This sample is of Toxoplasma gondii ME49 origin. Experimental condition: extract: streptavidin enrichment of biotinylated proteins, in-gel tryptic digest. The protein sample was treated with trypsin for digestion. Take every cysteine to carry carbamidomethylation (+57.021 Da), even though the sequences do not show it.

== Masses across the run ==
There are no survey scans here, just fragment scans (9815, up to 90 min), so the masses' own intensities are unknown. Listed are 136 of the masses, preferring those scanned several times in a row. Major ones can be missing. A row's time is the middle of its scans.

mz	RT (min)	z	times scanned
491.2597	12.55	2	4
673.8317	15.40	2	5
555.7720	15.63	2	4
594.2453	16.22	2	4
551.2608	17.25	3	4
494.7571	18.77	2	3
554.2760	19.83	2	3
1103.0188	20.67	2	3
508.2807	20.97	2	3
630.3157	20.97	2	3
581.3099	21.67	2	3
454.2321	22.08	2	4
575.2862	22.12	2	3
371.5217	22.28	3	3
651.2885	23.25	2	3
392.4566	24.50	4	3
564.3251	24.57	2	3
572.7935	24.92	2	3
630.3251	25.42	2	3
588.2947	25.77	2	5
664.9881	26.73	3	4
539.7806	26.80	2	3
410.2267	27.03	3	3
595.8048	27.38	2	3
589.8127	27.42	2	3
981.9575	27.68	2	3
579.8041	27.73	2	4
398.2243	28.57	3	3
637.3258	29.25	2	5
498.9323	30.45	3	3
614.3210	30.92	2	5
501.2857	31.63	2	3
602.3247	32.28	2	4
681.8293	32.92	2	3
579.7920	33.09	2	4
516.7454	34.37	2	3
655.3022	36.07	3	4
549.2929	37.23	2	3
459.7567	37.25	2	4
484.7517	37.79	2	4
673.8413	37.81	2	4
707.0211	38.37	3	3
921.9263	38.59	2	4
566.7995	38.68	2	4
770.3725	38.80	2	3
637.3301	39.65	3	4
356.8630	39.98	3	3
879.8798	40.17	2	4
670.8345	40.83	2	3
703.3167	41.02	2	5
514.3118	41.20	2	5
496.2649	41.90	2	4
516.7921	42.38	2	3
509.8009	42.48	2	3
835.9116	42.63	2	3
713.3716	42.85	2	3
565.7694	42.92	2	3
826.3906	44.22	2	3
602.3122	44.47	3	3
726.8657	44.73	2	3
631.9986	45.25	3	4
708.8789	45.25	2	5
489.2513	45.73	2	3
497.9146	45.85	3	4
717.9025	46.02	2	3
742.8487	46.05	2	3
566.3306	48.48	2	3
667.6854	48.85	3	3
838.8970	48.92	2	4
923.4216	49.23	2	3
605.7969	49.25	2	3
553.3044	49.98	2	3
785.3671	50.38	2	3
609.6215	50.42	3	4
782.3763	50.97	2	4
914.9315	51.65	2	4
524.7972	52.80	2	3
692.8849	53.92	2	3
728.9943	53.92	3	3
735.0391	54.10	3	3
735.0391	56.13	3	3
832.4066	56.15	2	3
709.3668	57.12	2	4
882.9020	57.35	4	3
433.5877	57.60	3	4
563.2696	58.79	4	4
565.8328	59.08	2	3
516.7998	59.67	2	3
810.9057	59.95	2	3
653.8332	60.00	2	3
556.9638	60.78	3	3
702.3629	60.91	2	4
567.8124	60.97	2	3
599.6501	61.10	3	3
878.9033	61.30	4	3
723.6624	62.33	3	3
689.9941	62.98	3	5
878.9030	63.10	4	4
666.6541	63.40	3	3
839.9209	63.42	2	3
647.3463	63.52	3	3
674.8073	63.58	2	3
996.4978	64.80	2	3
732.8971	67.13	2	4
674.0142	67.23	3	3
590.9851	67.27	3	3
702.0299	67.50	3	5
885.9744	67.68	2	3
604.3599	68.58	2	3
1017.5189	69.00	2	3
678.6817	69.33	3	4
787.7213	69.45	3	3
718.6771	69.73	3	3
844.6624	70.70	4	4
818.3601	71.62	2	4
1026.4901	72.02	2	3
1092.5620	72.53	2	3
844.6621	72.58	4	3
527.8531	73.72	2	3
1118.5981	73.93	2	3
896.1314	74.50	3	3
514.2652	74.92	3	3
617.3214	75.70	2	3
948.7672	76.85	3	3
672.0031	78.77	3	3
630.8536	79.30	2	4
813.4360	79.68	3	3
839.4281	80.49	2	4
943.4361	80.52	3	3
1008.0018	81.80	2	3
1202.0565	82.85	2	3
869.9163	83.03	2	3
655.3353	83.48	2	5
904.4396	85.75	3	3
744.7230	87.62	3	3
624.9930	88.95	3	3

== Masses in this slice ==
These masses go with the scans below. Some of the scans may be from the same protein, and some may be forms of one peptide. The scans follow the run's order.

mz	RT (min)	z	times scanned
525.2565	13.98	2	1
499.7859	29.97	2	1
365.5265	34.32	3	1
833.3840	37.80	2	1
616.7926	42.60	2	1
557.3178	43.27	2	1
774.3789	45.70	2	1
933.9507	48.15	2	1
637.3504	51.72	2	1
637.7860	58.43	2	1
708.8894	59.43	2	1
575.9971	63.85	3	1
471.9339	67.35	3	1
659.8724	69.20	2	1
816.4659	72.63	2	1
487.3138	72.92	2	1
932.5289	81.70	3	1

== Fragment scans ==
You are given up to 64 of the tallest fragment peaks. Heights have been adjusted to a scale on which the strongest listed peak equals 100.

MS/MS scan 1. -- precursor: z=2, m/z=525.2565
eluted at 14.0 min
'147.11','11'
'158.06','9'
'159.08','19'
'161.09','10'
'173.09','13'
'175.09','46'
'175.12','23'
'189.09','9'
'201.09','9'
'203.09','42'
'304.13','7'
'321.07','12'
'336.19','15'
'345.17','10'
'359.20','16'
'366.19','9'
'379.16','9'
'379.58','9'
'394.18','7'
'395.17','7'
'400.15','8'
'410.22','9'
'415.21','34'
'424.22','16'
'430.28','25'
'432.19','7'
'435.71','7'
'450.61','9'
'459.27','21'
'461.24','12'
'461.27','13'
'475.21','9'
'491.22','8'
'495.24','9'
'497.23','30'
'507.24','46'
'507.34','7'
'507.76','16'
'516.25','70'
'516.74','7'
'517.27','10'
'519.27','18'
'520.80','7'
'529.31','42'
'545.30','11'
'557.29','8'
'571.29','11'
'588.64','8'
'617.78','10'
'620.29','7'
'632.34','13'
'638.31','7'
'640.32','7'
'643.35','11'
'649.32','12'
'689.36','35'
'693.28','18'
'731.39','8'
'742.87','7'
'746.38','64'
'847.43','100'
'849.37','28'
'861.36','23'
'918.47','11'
Top candidate: MATGGSDGVVR
Estimated confidence: confident
Source protein: WD domain, G-beta repeat-containing protein (TGME49_257560, S8F3Q5)
Fragment ions:
y9+: 847.43
prec-H2O++: 516.25
y8+: 746.38
a2+: 175.09
b2+: 203.09
y7+: 689.36
y9-H2O++: 415.21
y4+: 430.28
y1+: 175.12
internal-TG: 159.08
y9++: 424.22
y6+: 632.34
internal-AT: 173.09
y5+: 545.30
y10+: 918.47
prec-NH3++: 516.74
b3+: 304.13

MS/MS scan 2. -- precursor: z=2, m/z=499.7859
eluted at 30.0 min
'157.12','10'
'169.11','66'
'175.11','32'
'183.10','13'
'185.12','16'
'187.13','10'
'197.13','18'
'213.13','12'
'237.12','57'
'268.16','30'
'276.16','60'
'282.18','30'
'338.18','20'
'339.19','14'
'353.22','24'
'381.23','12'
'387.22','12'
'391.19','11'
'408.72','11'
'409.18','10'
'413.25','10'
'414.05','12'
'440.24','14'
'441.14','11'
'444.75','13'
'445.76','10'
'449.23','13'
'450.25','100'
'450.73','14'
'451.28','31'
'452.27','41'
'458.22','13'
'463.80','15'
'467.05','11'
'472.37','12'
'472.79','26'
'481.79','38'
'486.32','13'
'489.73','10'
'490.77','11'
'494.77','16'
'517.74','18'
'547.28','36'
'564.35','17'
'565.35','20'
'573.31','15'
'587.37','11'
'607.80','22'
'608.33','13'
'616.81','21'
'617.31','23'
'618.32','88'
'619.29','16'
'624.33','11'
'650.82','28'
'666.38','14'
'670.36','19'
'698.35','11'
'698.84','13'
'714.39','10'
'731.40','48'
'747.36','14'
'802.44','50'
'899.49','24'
Top candidate: VPAIAGVDTR
Estimated confidence: confident
Source protein: Carbamoylphosphate synthetase (TGME49_215260, S8EZC1)
Fragment ions:
y9++: 450.25
y6+: 618.32
y2+: 276.16
y8+: 802.44
y7+: 731.40
y5+: 547.28
b3+: 268.16
y9+: 899.49
internal-PAIA: 353.22
b2+: 197.13
y3+: 391.19
prec-H2O++: 490.77
y7-NH3+: 714.39

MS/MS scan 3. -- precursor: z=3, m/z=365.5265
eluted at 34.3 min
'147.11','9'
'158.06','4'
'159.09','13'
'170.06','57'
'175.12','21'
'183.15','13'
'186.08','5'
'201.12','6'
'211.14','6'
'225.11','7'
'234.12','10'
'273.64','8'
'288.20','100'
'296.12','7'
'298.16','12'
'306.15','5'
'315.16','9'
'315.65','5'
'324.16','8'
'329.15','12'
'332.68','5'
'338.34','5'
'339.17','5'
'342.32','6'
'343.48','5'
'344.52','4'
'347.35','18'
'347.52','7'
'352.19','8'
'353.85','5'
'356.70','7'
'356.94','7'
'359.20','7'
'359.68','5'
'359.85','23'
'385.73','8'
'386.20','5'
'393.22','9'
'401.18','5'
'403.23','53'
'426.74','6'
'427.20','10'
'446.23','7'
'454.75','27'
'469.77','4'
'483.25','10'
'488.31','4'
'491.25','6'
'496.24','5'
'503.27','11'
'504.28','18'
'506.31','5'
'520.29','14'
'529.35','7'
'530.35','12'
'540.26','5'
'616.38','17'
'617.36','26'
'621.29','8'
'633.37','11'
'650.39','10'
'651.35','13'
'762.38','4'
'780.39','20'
Top candidate: WKEFTDLR
Estimated confidence: confident
Source protein: Carbamoylphosphate synthetase (TGME49_215260, S8EZC1)
Fragment ions:
y2+: 288.20
y3+: 403.23
y7++: 454.75
prec-NH3+++: 359.85
y1+: 175.12
y6+: 780.39
y4+: 504.28
imm. W: 159.09
y5+: 651.35
b2-NH3+: 298.16
b3-NH3+: 427.20
y7-NH3++: 446.23
y3-NH3+: 386.20
y6-H2O+: 762.38

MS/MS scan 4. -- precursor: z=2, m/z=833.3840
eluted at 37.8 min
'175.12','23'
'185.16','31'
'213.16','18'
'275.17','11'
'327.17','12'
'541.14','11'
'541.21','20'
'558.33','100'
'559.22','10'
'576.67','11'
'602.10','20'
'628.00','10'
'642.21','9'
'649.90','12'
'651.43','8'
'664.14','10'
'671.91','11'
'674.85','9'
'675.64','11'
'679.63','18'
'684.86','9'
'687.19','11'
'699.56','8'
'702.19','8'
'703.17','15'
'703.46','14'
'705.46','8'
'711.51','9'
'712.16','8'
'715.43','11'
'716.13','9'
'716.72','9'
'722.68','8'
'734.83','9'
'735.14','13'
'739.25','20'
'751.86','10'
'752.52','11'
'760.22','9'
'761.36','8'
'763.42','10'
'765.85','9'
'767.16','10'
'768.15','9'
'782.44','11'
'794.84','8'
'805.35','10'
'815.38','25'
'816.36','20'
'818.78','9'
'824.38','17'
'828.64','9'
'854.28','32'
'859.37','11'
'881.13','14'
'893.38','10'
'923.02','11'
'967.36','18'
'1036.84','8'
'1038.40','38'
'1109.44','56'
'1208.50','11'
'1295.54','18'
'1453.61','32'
Top candidate: IVGTSVAAIDCCEDR
Estimated confidence: confident
Source protein: Carbamoylphosphate synthetase (TGME49_215260, S8EZC1)
Fragment ions:
y9+: 1109.44
y8+: 1038.40
y13+: 1453.61
y6+: 854.28
a2+: 185.16
y1+: 175.12
y5+: 739.25
y11+: 1295.54
y7+: 967.36
b2+: 213.16
prec-H2O++: 824.38
y10+: 1208.50

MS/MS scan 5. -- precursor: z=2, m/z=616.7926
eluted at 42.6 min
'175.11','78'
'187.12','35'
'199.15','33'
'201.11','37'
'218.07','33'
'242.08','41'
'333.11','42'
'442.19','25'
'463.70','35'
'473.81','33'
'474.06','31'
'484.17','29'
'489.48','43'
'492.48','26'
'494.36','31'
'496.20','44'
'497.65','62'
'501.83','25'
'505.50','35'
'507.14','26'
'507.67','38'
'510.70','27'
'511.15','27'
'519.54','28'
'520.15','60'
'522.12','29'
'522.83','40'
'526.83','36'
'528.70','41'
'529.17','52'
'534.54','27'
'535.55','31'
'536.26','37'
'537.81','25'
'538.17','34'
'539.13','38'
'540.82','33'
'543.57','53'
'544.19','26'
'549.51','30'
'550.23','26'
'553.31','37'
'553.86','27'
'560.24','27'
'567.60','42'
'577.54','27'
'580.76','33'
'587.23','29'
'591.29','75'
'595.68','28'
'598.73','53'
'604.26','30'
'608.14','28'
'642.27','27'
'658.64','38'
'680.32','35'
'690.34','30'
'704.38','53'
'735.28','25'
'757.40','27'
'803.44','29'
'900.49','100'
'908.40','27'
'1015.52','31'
Top candidate: GCDPVLGVEMR
Estimated confidence: fairly confident
Source protein: Carbamoylphosphate synthetase (TGME49_215260, S8EZC1)
Fragment ions:
y8+: 900.49
y5+: 591.29
y6+: 704.38
y9+: 1015.52
y7+: 803.44

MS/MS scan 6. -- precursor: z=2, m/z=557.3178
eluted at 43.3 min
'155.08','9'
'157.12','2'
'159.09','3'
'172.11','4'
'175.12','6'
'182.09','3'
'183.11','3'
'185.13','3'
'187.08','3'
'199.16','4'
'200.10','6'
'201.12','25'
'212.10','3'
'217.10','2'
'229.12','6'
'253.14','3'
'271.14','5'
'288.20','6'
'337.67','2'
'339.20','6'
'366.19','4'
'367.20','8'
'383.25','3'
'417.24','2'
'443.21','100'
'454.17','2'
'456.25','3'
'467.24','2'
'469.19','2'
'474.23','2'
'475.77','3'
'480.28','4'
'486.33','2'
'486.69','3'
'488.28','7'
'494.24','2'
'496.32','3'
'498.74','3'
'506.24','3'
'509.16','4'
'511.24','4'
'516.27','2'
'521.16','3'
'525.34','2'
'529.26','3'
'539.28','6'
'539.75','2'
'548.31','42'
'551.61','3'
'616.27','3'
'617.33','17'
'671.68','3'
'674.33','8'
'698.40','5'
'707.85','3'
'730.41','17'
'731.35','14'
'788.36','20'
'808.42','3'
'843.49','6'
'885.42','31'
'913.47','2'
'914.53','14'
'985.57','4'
Top candidate: QAALLEAELR
Estimated confidence: confident
Source protein: Carbamoylphosphate synthetase (TGME49_215260, S8EZC1)
Fragment ions:
internal-LEAE: 443.21
prec-H2O++: 548.31
y5+: 617.33
y6+: 730.41
y8+: 914.53
b4-NH3+: 367.20
y4+: 488.28
y2+: 288.20
y1+: 175.12
y7+: 843.49
b2+: 200.10
b3+: 271.14
y9+: 985.57
a2+: 172.11
b2-H2O+: 182.09
b8-H2O+: 808.42
y3+: 417.24

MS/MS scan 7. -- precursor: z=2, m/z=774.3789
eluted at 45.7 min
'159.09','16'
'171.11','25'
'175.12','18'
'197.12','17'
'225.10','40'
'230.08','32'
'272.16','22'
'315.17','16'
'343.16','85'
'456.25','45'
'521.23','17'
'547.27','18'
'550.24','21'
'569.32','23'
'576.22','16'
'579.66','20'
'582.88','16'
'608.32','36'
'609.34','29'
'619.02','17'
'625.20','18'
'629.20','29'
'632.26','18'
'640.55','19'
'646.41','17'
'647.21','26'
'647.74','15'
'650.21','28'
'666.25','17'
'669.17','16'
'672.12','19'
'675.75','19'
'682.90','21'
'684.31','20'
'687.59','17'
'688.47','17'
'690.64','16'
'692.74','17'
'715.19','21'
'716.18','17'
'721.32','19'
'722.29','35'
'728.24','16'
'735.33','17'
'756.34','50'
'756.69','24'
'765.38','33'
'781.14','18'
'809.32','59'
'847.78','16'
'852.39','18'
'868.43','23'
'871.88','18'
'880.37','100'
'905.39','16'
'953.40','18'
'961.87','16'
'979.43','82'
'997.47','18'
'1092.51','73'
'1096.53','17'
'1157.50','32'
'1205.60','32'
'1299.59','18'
Top candidate: NDLLLVASGDSQCR
Estimated confidence: confident
Source protein: WD domain, G-beta repeat-containing protein (TGME49_257560, S8F3Q5)
Fragment ions:
y8+: 880.37
b3+: 343.16
y9+: 979.43
y10+: 1092.51
y7+: 809.32
b4+: 456.25
y6+: 722.29
y11+: 1205.60
b2+: 230.08
b5+: 569.32
y4+: 550.24
y1+: 175.12
a3+: 315.17

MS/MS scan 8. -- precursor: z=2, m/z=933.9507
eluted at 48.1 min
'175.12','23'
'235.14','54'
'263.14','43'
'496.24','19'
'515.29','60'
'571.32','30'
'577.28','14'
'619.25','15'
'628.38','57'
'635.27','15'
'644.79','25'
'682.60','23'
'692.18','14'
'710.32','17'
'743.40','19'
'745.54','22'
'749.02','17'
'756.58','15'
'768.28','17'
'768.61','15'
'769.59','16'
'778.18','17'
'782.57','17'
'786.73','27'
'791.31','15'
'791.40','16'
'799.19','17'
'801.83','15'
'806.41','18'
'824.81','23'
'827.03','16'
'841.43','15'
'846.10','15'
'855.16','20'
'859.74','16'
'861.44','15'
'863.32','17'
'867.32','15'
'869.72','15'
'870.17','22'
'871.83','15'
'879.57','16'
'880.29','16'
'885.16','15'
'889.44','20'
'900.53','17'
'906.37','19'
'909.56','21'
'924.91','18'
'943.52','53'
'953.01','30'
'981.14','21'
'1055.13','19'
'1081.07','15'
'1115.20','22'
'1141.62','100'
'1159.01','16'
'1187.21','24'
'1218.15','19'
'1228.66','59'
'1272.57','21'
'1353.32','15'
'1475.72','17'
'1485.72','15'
Top candidate: YVESCSPTSLDLPTAAR
Estimated confidence: confident
Source protein: Phospholipase/carboxylesterase (TGME49_254690, S8FDB7)
Fragment ions:
y11+: 1141.62
y5+: 515.29
y12+: 1228.66
y6+: 628.38
a2+: 235.14
y9+: 943.52
b2+: 263.14
y11++: 571.32
y1+: 175.12
b8-H2O+: 906.37
y7+: 743.40
y14+: 1475.72

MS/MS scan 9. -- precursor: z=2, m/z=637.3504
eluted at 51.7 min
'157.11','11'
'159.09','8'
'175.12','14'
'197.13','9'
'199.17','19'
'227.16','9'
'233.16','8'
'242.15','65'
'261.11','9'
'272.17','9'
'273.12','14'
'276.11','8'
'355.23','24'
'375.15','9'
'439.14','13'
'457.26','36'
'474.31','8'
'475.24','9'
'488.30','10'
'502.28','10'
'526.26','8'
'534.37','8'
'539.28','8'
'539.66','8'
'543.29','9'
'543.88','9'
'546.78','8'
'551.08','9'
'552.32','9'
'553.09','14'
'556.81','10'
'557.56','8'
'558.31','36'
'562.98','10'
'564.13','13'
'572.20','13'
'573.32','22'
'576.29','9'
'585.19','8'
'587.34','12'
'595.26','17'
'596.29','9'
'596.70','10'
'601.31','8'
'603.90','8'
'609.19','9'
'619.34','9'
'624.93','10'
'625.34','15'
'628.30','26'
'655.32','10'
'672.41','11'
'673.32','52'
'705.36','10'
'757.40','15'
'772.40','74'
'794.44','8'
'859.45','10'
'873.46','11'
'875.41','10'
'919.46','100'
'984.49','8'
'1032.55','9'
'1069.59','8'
Top candidate: GALLFVDTPQGR
Estimated confidence: confident
Source protein: WD domain, G-beta repeat-containing protein (TGME49_257560, S8F3Q5)
Fragment ions:
y8+: 919.46
y7+: 772.40
b3+: 242.15
y6+: 673.32
y4+: 457.26
y5+: 558.31
y10++: 573.32
y1+: 175.12
y6-H2O+: 655.32
y9+: 1032.55

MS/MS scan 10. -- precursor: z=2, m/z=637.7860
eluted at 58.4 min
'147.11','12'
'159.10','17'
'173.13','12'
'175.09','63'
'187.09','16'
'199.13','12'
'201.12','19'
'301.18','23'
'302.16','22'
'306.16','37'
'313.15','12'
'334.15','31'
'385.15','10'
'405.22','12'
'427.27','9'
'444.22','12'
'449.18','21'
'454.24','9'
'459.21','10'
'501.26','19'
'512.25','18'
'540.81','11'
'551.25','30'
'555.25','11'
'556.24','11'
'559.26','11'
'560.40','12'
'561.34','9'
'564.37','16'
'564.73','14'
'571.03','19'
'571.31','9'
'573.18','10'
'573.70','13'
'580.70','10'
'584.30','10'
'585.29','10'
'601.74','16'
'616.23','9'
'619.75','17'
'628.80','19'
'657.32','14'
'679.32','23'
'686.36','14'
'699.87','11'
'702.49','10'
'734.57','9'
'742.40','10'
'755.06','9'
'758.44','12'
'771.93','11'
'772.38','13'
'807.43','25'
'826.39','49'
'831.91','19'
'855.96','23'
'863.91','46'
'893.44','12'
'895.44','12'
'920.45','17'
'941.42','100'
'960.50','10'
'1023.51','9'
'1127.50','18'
Top candidate: FWDFQGMTSR
Estimated confidence: fairly confident
Source protein: WD domain, G-beta repeat-containing protein (TGME49_257560, S8F3Q5)
Fragment ions:
y8+: 941.42
y7+: 826.39
a2+: 306.16
b2+: 334.15
y6+: 679.32
b3+: 449.18
y9+: 1127.50
y9-H2O++: 555.25

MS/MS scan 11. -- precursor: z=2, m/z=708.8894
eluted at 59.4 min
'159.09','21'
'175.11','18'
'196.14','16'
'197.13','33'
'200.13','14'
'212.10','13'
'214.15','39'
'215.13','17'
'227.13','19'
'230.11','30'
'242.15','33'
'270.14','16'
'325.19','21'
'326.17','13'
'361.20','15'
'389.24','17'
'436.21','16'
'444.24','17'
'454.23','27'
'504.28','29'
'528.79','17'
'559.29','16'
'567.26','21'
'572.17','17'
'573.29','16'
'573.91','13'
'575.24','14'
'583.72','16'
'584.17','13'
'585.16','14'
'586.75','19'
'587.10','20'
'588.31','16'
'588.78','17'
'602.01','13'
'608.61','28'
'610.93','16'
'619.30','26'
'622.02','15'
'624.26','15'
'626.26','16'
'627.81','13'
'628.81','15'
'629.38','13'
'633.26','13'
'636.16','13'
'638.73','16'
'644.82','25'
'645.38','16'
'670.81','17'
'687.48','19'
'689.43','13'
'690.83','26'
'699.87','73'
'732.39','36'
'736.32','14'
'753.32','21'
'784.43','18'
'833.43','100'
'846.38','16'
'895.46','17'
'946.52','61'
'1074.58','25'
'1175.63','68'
Top candidate: QLTQLTLDDLTR
Estimated confidence: confident
Source protein: Carbamoylphosphate synthetase (TGME49_215260, S8EZC1)
Fragment ions:
y7+: 833.43
prec-H2O++: 699.87
y10+: 1175.63
y8+: 946.52
a2+: 214.15
y6+: 732.39
internal-TQ: 230.11
y4+: 504.28
b4-NH3+: 454.23
y5+: 619.30
y9+: 1074.58
b3-H2O+: 325.19
y9-H2O++: 528.79
y10++: 588.31
b3-NH3+: 326.17

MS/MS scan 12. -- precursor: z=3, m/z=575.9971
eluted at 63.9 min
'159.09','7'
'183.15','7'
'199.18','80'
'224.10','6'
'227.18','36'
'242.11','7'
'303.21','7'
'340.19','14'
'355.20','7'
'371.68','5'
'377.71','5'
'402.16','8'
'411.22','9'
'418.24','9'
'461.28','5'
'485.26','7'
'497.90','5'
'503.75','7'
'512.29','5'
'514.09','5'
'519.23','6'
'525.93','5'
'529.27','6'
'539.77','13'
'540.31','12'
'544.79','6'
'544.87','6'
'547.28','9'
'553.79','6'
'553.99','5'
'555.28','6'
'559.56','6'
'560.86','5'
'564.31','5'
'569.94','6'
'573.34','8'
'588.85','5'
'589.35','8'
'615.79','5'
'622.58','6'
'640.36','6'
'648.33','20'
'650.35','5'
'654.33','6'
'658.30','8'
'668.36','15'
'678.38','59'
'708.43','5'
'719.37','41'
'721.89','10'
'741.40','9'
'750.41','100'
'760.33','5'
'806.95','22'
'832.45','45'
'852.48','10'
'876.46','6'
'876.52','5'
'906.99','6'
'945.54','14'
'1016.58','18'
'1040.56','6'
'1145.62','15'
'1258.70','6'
Top candidate: ILGSPIEAIIATEDRK
Estimated confidence: confident
Source protein: Carbamoylphosphate synthetase (TGME49_215260, S8EZC1)
Fragment ions:
y14++: 750.41
a2+: 199.18
y12++: 678.38
y7+: 832.45
y6+: 719.37
b2+: 227.18
y15++: 806.95
y5+: 648.33
y9+: 1016.58
y10+: 1145.62
internal-PIE: 340.19
y8+: 945.54
y13++: 721.89
y3+: 418.24
y4+: 547.28
y14-H2O++: 741.40
internal-PIEA: 411.22
y2+: 303.21
internal-GSP: 242.11
internal-LGSP: 355.20
y4-H2O+: 529.27
y11+: 1258.70
internal-GSP-H2O: 224.10
y10-H2O++: 564.31
b9-H2O+: 876.52

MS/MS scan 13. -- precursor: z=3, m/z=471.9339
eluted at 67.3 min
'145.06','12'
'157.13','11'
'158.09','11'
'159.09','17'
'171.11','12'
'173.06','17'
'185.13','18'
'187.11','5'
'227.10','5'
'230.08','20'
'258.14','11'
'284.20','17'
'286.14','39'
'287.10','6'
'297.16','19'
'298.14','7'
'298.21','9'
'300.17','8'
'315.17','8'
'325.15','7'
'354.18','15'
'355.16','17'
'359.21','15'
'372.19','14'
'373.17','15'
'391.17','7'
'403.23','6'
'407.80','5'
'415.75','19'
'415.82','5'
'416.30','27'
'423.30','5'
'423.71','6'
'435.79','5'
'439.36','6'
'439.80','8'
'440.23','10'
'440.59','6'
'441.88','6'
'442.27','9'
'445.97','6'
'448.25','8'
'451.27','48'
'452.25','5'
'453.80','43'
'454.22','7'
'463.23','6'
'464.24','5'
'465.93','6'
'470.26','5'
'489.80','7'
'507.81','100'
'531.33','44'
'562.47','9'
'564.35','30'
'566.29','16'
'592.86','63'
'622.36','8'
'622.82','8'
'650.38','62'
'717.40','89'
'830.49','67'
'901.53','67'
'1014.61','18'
Top candidate: GGDGLLALWDLRK
Estimated confidence: confident
Source protein: WD domain, G-beta repeat-containing protein (TGME49_257560, S8F3Q5)
Fragment ions:
y8++: 507.81
y5+: 717.40
y6+: 830.49
y7+: 901.53
y10++: 592.86
y11++: 650.38
y7++: 451.27
y4+: 531.33
internal-DGL: 286.14
y9++: 564.35
y3+: 416.30
b3+: 230.08
y6++: 415.75
y8+: 1014.61
internal-LA: 185.13
internal-GD: 173.06
imm. W: 159.09
internal-GLL: 284.20
b7-H2O+: 566.29
y5++: 359.21
internal-GL: 171.11
internal-GD-CO: 145.06
internal-LA-CO: 157.13
y7-H2O++: 442.27
internal-LLA: 298.21
b4+: 287.10
prec-H2O+++: 465.93

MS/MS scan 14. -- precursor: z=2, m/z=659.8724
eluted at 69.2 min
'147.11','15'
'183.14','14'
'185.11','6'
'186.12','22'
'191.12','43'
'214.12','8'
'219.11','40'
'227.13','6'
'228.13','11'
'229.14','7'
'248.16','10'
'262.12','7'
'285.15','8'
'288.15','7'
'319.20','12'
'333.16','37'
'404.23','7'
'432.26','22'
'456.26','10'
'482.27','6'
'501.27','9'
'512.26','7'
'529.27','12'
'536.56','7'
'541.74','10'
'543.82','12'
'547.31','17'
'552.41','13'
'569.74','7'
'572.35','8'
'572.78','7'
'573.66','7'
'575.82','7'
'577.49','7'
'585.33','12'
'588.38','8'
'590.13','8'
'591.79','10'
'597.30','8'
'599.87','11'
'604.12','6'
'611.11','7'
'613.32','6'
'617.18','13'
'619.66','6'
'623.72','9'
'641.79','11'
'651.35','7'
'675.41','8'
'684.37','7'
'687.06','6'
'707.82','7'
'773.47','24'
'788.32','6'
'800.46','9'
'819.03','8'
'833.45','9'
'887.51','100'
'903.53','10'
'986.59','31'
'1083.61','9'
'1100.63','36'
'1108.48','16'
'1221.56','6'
Top candidate: AFNVNLIDLATK
Estimated confidence: confident
Source protein: Carbamoylphosphate synthetase (TGME49_215260, S8EZC1)
Fragment ions:
y8+: 887.51
a2+: 191.12
b2+: 219.11
b3+: 333.16
y10+: 1100.63
y9+: 986.59
y7+: 773.47
y5+: 547.31
y1+: 147.11
y3+: 319.20
y2+: 248.16
y10-NH3+: 1083.61
internal-NV: 214.12
prec-NH3++: 651.35
internal-FN: 262.12

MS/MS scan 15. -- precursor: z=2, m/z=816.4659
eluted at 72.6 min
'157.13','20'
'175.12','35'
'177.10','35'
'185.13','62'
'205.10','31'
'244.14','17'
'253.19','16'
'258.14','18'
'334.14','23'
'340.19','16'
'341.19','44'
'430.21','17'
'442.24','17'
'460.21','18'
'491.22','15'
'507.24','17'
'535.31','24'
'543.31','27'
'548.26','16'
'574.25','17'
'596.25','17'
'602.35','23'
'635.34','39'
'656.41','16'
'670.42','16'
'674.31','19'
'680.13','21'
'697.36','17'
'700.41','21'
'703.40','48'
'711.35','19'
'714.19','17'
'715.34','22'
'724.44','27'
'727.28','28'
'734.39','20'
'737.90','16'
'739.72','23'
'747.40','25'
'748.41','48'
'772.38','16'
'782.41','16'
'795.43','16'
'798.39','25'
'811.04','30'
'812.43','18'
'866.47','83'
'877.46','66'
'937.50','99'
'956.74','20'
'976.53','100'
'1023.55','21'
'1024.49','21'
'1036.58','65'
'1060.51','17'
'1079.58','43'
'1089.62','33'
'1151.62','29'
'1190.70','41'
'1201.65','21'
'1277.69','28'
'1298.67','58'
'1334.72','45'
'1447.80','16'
Top candidate: LALGSTLVELSNSVTK
Estimated confidence: confident
Source protein: Carbamoylphosphate synthetase (TGME49_215260, S8EZC1)
Fragment ions:
y9+: 976.53
y8+: 877.46
b2+: 185.13
y13+: 1334.72
y6+: 635.34
y10+: 1089.62
y12+: 1277.69
a2+: 157.13
y14+: 1447.80

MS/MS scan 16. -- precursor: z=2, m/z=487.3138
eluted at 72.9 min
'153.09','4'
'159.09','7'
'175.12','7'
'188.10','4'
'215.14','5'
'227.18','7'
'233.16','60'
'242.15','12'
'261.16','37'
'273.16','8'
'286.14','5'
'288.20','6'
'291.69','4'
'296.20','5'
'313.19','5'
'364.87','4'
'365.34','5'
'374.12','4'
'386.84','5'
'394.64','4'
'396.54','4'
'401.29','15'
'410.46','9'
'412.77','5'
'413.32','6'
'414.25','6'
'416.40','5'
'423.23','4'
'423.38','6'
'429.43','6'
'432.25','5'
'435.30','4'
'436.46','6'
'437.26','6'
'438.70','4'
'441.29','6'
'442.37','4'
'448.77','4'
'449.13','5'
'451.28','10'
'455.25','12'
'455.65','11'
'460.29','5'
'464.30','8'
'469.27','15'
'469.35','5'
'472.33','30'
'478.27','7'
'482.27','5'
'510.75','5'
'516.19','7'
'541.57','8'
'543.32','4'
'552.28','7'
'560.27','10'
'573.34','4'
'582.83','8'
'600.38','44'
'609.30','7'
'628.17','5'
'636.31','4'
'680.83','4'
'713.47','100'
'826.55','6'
Top candidate: FLLQALLR
Estimated confidence: confident
Source protein: Alpha/beta hydrolase family protein (TGME49_226470, S8EXM3)
Fragment ions:
y6+: 713.47
a2+: 233.16
y5+: 600.38
b2+: 261.16
y4+: 472.33
y3+: 401.29
internal-LQ: 242.15
internal-LL: 227.18
y1+: 175.12
y2+: 288.20
y7+: 826.55
internal-LQA: 313.19
b5+: 573.34

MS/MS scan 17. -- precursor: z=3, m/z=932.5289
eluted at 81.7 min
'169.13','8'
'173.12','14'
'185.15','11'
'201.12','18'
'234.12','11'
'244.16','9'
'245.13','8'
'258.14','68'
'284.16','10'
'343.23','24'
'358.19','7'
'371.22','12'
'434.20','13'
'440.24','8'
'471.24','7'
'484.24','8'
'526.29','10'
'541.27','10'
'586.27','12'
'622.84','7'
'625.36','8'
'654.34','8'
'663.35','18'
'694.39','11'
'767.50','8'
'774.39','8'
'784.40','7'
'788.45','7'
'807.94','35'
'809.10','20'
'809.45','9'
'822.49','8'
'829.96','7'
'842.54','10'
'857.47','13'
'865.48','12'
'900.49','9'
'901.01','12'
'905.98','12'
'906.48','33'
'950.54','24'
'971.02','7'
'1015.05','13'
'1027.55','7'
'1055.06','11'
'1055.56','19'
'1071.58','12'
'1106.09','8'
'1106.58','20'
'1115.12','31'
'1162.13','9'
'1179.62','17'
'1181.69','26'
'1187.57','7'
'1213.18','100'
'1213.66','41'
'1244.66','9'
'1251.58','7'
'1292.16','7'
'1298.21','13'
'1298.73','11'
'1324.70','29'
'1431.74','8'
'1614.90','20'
Top candidate: SLGLPVSLEVSVPAHQPSLASALALNPK
Estimated confidence: fairly confident
Source protein: WD domain, G-beta repeat-containing protein (TGME49_257560, S8F3Q5)
Fragment ions:
y24++: 1213.18
b3+: 258.14
b16++: 807.94
y22++: 1115.12
b12+: 1181.69
y19++: 950.54
b16+: 1614.90
b2+: 201.12
y20++: 1015.05
y26++: 1298.21
y17++: 857.47
y18++: 901.01
y21++: 1071.58
b4+: 371.22
internal-PVSLE: 526.29
internal-PVS: 284.16
internal-PVSLEV: 625.36

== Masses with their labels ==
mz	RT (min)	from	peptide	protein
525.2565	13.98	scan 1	MATGGSDGVVR	WD domain, G-beta repeat-containing protein (S8F3Q5)
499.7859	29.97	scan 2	VPAIAGVDTR	Carbamoylphosphate synthetase (S8EZC1)
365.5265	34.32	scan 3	WKEFTDLR	Carbamoylphosphate synthetase (S8EZC1)
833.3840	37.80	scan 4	IVGTSVAAIDCCEDR	Carbamoylphosphate synthetase (S8EZC1)
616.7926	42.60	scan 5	GCDPVLGVEMR	Carbamoylphosphate synthetase (S8EZC1)
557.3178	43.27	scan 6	QAALLEAELR	Carbamoylphosphate synthetase (S8EZC1)
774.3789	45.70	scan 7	NDLLLVASGDSQCR	WD domain, G-beta repeat-containing protein (S8F3Q5)
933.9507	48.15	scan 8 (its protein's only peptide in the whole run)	YVESCSPTSLDLPTAAR	Phospholipase/carboxylesterase (S8FDB7) (rests on one peptide)
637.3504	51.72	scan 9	GALLFVDTPQGR	WD domain, G-beta repeat-containing protein (S8F3Q5)
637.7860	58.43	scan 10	FWDFQGMTSR	WD domain, G-beta repeat-containing protein (S8F3Q5)
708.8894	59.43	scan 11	QLTQLTLDDLTR	Carbamoylphosphate synthetase (S8EZC1)
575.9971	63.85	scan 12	ILGSPIEAIIATEDRK	Carbamoylphosphate synthetase (S8EZC1)
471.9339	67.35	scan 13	GGDGLLALWDLRK	WD domain, G-beta repeat-containing protein (S8F3Q5)
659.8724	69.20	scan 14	AFNVNLIDLATK	Carbamoylphosphate synthetase (S8EZC1)
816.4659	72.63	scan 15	LALGSTLVELSNSVTK	Carbamoylphosphate synthetase (S8EZC1)
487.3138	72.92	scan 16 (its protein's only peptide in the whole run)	FLLQALLR	Alpha/beta hydrolase family protein (S8EXM3) (rests on one peptide)
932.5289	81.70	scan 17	SLGLPVSLEVSVPAHQPSLASALALNPK	WD domain, G-beta repeat-containing protein (S8F3Q5)

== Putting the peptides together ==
- Scans 1, 7, 9, 10, 13 and 17: 6 peptides of WD domain, G-beta repeat-containing protein (TGME49_257560, S8F3Q5). These scans cover residues 395-422, 426-446, 470-483, 675-687 and 805-816 of its 1017 residues.
- Scans 2, 3, 4, 5, 6, 11, 12, 14 and 15: 9 peptides of Carbamoylphosphate synthetase (TGME49_215260, S8EZC1). These scans cover residues 150-159, 590-605, 798-813, 926-935, 981-992, 1228-1242, 1259-1266, 1423-1434 and 1468-1478 of its 1699 residues.